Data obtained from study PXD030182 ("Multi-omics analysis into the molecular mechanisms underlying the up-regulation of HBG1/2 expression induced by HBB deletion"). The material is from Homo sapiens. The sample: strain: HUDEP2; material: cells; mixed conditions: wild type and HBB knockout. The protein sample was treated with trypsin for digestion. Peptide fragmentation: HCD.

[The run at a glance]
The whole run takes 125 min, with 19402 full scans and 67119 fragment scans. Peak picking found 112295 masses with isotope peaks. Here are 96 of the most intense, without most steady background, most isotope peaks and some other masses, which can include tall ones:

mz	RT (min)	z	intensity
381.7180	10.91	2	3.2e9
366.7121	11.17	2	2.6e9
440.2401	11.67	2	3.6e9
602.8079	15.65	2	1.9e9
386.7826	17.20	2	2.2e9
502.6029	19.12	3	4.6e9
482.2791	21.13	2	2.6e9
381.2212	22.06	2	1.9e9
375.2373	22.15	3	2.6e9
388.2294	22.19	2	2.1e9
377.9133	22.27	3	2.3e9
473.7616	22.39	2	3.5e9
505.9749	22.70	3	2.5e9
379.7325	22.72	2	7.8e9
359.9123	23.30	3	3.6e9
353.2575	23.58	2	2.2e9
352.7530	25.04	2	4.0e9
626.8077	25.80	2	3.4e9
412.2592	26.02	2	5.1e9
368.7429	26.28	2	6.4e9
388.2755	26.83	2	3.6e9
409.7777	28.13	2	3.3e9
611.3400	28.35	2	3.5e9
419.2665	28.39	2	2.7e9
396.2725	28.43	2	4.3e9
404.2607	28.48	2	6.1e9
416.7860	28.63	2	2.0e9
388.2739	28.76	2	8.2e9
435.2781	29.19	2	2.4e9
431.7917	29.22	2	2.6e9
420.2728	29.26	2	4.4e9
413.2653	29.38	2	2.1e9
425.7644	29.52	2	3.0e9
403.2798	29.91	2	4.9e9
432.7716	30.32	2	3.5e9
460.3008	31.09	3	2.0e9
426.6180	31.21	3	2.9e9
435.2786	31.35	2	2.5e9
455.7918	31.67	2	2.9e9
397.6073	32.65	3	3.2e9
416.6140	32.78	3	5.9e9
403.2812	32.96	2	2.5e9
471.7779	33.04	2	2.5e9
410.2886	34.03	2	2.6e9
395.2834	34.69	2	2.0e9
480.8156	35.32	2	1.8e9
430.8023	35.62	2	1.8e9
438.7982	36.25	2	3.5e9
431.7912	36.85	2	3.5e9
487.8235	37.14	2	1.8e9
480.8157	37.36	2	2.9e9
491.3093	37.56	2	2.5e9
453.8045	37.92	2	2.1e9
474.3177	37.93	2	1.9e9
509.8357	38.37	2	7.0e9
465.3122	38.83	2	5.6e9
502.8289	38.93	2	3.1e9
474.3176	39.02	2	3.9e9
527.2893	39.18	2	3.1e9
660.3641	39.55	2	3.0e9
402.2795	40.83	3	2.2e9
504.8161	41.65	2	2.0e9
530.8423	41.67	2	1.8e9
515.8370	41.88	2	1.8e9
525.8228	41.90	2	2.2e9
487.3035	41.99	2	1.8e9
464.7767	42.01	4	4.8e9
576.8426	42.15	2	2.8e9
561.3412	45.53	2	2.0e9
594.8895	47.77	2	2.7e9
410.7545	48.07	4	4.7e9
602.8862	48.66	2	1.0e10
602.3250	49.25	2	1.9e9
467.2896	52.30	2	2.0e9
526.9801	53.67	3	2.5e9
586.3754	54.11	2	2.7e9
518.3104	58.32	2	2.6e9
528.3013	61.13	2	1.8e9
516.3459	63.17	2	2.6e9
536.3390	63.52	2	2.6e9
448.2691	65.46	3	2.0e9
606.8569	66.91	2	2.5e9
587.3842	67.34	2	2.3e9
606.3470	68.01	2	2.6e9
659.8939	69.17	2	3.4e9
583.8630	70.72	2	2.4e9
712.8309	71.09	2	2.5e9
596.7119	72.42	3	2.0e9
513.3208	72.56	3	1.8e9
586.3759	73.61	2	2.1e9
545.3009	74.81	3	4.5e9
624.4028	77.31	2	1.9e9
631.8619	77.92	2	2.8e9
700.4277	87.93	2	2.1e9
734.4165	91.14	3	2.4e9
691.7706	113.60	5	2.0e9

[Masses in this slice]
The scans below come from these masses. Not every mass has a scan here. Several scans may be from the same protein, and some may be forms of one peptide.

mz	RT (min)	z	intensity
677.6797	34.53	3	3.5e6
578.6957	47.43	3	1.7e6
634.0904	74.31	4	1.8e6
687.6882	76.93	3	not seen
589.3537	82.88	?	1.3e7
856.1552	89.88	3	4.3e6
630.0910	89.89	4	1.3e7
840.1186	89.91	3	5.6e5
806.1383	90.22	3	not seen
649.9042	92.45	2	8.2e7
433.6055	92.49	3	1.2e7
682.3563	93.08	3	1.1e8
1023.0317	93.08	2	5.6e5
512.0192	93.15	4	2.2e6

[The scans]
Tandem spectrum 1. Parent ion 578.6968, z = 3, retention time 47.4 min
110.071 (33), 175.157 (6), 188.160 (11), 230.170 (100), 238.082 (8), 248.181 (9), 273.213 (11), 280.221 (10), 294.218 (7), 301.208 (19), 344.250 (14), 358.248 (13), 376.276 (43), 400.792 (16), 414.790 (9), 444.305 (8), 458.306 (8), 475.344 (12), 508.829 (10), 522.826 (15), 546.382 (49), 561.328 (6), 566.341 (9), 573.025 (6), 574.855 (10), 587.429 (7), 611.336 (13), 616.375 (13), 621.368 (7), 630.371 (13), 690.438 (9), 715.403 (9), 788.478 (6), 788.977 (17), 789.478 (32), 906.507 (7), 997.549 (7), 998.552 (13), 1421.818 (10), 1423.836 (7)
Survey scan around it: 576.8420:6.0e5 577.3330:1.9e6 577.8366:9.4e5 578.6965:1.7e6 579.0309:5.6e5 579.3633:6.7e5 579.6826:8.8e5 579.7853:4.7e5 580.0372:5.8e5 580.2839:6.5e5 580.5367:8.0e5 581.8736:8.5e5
Explained peaks:
230.170 tag ion
294.218 b1++
358.248 b2++
376.276 y1
414.790 b3++
522.826 b5++
566.341 b6++
573.025 parent-NH3+++
587.429 b1
Call: [+229.1629]-K[+229.1629]QLESSRAK[+229.1629]
Estimated confidence: 0.90
Other possibilities: nothing close

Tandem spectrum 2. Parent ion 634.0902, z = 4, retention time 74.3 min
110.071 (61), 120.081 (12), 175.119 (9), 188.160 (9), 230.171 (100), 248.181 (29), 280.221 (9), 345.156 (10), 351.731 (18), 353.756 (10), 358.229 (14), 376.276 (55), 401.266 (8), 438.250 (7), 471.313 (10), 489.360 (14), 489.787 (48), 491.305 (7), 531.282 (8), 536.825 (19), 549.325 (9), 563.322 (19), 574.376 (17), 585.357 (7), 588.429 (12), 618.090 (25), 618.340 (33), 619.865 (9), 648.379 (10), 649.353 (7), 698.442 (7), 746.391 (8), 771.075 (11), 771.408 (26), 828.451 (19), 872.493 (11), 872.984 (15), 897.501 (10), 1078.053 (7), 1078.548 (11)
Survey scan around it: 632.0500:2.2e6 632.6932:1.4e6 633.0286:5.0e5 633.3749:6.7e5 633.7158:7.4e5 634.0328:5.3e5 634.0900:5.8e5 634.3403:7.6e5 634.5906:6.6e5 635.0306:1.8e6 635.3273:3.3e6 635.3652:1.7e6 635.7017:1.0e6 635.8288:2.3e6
Explained peaks:
120.081 immonium F
230.171 tag ion
376.276 y1
438.250 y5++
489.787 b4++
491.305 y2
563.322 b5++
618.090 parent-CH4SO++++
618.340 parent-CH4SO++++ 13C
619.865 b6++
648.379 b7++
Call: [+229.1629]-K[+229.1629]FEDFLGSM[+15.9949]ENNRDK[+229.1629]
Estimated confidence: 0.99
Other possibilities: nothing close

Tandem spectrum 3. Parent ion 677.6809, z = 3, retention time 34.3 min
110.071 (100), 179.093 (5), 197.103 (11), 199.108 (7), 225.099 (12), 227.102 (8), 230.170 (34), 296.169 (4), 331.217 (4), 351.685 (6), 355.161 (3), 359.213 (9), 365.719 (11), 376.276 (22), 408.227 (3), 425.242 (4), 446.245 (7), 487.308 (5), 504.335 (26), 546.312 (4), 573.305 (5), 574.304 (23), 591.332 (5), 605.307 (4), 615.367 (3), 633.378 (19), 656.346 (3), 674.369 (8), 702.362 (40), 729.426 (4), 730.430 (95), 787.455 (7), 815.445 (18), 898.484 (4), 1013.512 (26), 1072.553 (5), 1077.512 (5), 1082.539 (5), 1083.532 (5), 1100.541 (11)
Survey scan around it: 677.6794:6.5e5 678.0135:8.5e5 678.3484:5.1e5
Explained peaks:
110.071 immonium H
197.103 internal SH-CO
199.108 internal PE-CO
225.099 internal SH
227.102 internal PE
230.170 tag ion
331.217 a1
355.161 internal PEQ
359.213 b1
365.719 y4++
376.276 y1
425.242 y5-H2O++
446.245 b2
487.308 y2-NH3
504.335 y2
546.312 a3
574.304 b3
615.367 y3-H2O
633.378 y3
656.346 parent-CH4SO+++
674.369 a4
702.362 b4
730.430 y4
787.455 a5
815.445 b5
898.484 b6-CH4SO
1013.512 b7-CH4SO
1077.512 b7
1100.541 b8-CH4SO
Call: [+229.1629]-ESQQLM[+15.9949]DSHPEQK[+229.1629]
Estimated confidence: 0.99
Other possibilities: nothing close

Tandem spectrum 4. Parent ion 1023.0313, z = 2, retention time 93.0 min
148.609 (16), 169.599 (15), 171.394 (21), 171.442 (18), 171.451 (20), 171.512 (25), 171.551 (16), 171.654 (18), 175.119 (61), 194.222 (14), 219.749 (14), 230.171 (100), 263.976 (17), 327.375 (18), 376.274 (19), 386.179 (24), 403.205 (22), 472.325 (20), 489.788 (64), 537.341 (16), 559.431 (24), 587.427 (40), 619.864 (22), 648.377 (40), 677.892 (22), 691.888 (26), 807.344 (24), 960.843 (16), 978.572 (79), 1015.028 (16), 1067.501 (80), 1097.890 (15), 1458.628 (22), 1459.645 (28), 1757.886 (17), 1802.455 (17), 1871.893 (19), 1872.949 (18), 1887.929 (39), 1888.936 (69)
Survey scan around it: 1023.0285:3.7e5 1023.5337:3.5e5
Explained peaks:
175.119 y1
230.171 tag ion
386.179 y3-NH3
403.205 y3
559.431 a1
587.427 b1
619.864 b6++
648.377 b7++
691.888 b8++
807.344 y7
978.572 b4
1067.501 y9
1458.628 y12
Call: [+229.1629]-K[+229.1629]FEDFLGSMENNR
Estimated confidence: 0.99
Other possibilities: nothing close

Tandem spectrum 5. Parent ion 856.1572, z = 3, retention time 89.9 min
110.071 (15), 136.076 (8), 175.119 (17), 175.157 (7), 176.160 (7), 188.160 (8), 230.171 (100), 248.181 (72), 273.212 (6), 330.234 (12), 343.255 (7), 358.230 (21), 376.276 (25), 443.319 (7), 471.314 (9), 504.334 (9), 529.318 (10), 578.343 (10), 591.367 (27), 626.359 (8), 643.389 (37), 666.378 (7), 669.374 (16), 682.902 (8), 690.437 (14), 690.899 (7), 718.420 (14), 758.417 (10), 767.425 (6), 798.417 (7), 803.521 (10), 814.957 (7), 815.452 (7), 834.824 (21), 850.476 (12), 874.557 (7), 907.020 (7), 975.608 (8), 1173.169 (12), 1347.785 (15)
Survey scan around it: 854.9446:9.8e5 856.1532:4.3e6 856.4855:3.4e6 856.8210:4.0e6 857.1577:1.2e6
Explained peaks:
230.171 tag ion
330.234 a1
358.230 b1
376.276 y1
443.319 a2
471.314 b2
504.334 y2
591.367 y3
669.374 b4-CH4SO
690.437 y4
798.417 b5-CH4SO
803.521 y5
834.824 parent-CH4SO+++
850.476 parent-NH3+++
874.557 y6
975.608 y7
1347.785 y10
Call: [+229.1629]-QLM[+15.9949]DEK[+229.1629]PQFTALVSQK[+229.1629]
Estimated confidence: 0.99
Other possibilities: nothing close

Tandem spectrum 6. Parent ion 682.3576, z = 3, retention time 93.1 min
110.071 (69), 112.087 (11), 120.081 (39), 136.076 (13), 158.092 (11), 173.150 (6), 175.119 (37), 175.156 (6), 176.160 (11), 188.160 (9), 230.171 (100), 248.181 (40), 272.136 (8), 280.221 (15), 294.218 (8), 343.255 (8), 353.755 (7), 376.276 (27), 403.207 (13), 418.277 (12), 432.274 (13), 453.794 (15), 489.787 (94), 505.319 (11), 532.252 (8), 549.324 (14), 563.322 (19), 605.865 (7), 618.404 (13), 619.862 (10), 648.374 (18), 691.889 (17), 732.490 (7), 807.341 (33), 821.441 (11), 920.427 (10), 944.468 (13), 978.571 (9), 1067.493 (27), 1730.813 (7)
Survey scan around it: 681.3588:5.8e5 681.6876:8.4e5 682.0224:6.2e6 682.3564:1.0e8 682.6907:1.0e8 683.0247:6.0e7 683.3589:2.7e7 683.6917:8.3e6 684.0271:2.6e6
Same neutral mass as scan 4, in a different charge state and at about the same time. Shared peaks include scan 4's b4, b6++, b7++, b8++, y1, y3, y7 and y9.
Explained peaks:
112.087 immonium R-NH3
120.081 immonium F
158.092 y1-NH3
175.119 y1
230.171 tag ion
272.136 y2-NH3
294.218 b1++
403.207 y3
432.274 b3++
489.787 b4++
532.252 y4
563.322 b5++
619.862 b6++
648.374 b7++
691.889 b8++
807.341 y7
920.427 y8
978.571 b4
1067.493 y9
Call: [+229.1629]-K[+229.1629]FEDFLGSMENNR
Estimated confidence: 0.99
Other possibilities: nothing close

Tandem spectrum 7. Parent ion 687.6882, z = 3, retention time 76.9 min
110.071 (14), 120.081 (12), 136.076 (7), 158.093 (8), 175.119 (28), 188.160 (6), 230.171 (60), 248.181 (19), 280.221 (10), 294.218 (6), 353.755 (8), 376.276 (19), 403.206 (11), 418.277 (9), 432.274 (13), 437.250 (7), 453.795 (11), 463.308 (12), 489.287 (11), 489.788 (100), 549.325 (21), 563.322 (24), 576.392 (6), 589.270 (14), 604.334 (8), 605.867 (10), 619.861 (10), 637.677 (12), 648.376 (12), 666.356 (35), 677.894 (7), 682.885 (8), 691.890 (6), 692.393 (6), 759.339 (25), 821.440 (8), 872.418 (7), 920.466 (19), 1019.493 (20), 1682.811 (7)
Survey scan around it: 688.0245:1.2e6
Compared with scan 6, the neutral mass is about 15.99 Da heavier. Recurring here: that scan's b3++, b4++, b5++, b6++, b7++, b8++, y1 and y3.
Explained peaks:
120.081 immonium F
158.093 y1-NH3
175.119 y1
230.171 tag ion
294.218 b1++
403.206 y3
432.274 b3++
489.788 b4++
563.322 b5++
619.861 b6++
648.376 b7++
666.356 parent-CH4SO+++
682.885 b8-H2O++
691.890 b8++
692.393 b8++ 13C
759.339 y7-CH4SO
872.418 y8-CH4SO
1019.493 y9-CH4SO
Call: [+229.1629]-K[+229.1629]FEDFLGSM[+15.9949]ENNR
Estimated confidence: 0.99
Other possibilities: nothing close

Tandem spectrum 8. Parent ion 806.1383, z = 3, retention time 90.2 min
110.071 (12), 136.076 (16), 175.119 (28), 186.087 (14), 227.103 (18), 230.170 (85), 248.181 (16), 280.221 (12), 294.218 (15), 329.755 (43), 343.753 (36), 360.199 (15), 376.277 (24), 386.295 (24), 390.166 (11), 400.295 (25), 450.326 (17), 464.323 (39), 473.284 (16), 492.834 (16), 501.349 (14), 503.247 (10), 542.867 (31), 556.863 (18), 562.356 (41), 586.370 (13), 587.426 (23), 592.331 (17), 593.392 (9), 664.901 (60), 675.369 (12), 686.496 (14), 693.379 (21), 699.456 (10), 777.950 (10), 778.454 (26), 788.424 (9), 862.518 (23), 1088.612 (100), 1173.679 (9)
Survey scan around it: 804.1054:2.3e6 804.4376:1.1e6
Explained peaks:
136.076 immonium Y
175.119 y1
186.087 internal QG
227.103 internal PE
230.170 tag ion
294.218 b1++
343.753 b2++
360.199 y3
390.166 internal PEY
400.295 b3++
464.323 b4++
473.284 y4
492.834 b5++
503.247 internal PEYL
556.863 b6++
586.370 y5
587.426 b1
664.901 b8++
686.496 b2
699.456 y6
777.950 b10++
862.518 y7
1088.612 y9
Call: [+229.1629]-K[+229.1629]VIQGQTDPEYLLLGQR
Estimated confidence: 0.99
Other possibilities: nothing close

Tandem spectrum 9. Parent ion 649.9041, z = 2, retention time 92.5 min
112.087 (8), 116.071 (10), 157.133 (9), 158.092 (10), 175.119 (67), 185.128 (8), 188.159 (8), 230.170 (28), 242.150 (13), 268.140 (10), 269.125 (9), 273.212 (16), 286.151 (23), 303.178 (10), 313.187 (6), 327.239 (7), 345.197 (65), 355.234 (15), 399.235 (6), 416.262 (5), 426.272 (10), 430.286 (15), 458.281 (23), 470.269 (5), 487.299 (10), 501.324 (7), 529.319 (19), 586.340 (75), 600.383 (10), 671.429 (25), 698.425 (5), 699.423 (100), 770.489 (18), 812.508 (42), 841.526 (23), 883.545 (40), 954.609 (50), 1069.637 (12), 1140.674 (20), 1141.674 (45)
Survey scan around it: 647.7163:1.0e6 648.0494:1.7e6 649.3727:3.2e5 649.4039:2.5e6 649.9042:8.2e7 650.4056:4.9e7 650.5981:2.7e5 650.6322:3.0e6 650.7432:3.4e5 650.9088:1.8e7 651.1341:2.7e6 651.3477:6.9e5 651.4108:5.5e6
Explained peaks:
112.087 immonium R-NH3
157.133 internal LA-CO
158.092 y1-NH3
175.119 y1
185.128 internal LA
230.170 tag ion
242.150 internal IQ
286.151 y2-NH3
303.178 y2
313.187 internal AIQ
345.197 b1
355.234 internal LAGI
399.235 y3-NH3
416.262 y3
426.272 internal IAIQ
430.286 a2
458.281 b2
470.269 y4-NH3
487.299 y4
501.324 a3
529.319 b3
586.340 b4
600.383 y5
671.429 a5
699.423 b5
770.489 y7
812.508 b6
841.526 y8
883.545 b7
954.609 y9
Call: [+229.1629]-DLAGIIAIQR
Estimated confidence: 0.99
Other possibilities: nothing close

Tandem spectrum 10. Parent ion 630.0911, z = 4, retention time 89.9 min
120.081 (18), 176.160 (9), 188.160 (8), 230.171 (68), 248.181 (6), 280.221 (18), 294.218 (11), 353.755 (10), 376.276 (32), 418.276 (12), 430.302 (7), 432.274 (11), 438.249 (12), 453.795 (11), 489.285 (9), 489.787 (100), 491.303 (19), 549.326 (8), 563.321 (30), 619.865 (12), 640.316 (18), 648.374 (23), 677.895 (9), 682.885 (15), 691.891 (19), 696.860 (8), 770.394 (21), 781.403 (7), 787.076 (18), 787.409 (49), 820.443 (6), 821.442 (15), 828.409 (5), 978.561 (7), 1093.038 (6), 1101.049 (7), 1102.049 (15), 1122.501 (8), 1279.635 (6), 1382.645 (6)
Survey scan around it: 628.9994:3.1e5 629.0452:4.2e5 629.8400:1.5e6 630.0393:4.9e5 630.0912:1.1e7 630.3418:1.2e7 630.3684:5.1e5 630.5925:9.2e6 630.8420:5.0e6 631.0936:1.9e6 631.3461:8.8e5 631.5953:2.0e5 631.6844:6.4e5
Against scan 2, this peptide measures about 16.00 Da lighter. Shared peaks include scan 2's b4++, b5++, b6++, b7++, y1, y2 and y5++.
Explained peaks:
120.081 immonium F
230.171 tag ion
294.218 b1++
376.276 y1
432.274 b3++
438.249 y5++
489.787 b4++
491.303 y2
563.321 b5++
619.865 b6++
640.316 y9++
648.374 b7++
682.885 b8-H2O++
691.891 b8++
696.860 y10++
770.394 y11++
978.561 b4
1279.635 y9
Call: [+229.1629]-K[+229.1629]FEDFLGSMENNRDK[+229.1629]
Estimated confidence: 0.99
Other possibilities: nothing close

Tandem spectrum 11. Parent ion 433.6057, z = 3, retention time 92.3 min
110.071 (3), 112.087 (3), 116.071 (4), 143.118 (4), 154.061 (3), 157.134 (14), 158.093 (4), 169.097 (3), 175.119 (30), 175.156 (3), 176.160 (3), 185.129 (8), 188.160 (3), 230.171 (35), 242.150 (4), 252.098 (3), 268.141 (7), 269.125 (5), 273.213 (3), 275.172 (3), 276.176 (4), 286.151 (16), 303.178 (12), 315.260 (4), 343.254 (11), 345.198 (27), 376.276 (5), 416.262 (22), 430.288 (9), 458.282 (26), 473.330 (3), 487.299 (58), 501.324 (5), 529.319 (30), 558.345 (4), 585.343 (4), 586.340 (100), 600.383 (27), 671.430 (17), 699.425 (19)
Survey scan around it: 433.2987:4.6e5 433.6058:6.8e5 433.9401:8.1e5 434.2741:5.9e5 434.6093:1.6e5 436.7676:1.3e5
Same neutral mass as scan 9, in a different charge state and at about the same time. The peaks in common include scan 9's b3, b4, b5, y1, y2, y3, y4 and y5.
Explained peaks:
112.087 immonium R-NH3
157.134 internal LA-CO
158.093 y1-NH3
175.119 y1
185.129 internal LA
230.171 tag ion
242.150 internal IQ
286.151 y2-NH3
303.178 y2
345.198 b1
416.262 y3
430.288 a2
458.282 b2
487.299 y4
501.324 a3
529.319 b3
558.345 a4
586.340 b4
600.383 y5
671.430 a5
699.425 b5
Call: [+229.1629]-DLAGIIAIQR
Estimated confidence: 0.99
Other possibilities: nothing close

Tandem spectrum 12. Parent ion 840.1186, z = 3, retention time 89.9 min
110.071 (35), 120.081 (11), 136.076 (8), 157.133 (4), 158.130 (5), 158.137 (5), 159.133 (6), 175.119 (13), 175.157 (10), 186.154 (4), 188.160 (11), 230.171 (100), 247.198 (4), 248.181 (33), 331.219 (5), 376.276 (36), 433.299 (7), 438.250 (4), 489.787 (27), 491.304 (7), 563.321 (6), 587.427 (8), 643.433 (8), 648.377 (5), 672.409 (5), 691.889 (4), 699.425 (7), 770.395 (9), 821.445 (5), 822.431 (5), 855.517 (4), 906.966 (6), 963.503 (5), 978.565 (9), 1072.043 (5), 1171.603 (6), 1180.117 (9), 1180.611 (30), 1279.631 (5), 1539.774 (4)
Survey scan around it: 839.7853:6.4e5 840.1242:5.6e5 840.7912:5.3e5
Explained peaks:
120.081 immonium F
230.171 tag ion
376.276 y1
438.250 y5++
489.787 b4++
491.304 y2
563.321 b5++
587.427 b1
648.377 b7++
691.889 b8++
770.395 y11++
978.565 b4
1279.631 y9
1539.774 y11
Call: [+229.1629]-K[+229.1629]FEDFLGSMENNRDK[+229.1629] at M+1
Estimated confidence: 0.99
Other possibilities: nothing close

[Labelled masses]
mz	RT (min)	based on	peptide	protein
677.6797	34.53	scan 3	[+229.1629]-ESQQLM[+15.9949]DSHPEQK[+229.1629]	SPTB
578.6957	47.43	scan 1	[+229.1629]-K[+229.1629]QLESSRAK[+229.1629]	SPTB
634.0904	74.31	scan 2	[+229.1629]-K[+229.1629]FEDFLGSM[+15.9949]ENNRDK[+229.1629]	SPTB
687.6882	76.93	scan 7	[+229.1629]-K[+229.1629]FEDFLGSM[+15.9949]ENNR	SPTB
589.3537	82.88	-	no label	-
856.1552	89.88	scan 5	[+229.1629]-QLM[+15.9949]DEK[+229.1629]PQFTALVSQK[+229.1629]	SPTB
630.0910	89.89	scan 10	[+229.1629]-K[+229.1629]FEDFLGSMENNRDK[+229.1629]	SPTB
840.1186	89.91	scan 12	[+229.1629]-K[+229.1629]FEDFLGSMENNRDK[+229.1629] at M+1	SPTB
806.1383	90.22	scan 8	[+229.1629]-K[+229.1629]VIQGQTDPEYLLLGQR	SPTB
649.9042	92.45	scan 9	[+229.1629]-DLAGIIAIQR	SPTB
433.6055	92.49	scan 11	[+229.1629]-DLAGIIAIQR	SPTB
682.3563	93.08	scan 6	[+229.1629]-K[+229.1629]FEDFLGSMENNR	SPTB
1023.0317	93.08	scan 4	[+229.1629]-K[+229.1629]FEDFLGSMENNR	SPTB
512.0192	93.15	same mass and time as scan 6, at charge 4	[+229.1629]-K[+229.1629]FEDFLGSMENNR	SPTB

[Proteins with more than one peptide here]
- Scans 1, 2, 3, 4, 5, 6, 7, 8, 9, 10, 11 and 12: 7 peptides of Spectrin beta chain, erythrocytic (SPTB, P11277). These scans cover residues 986-995, 1017-1029, 1126-1142, 1209-1223, 1338-1353 and 1472-1480 of its 2137 residues.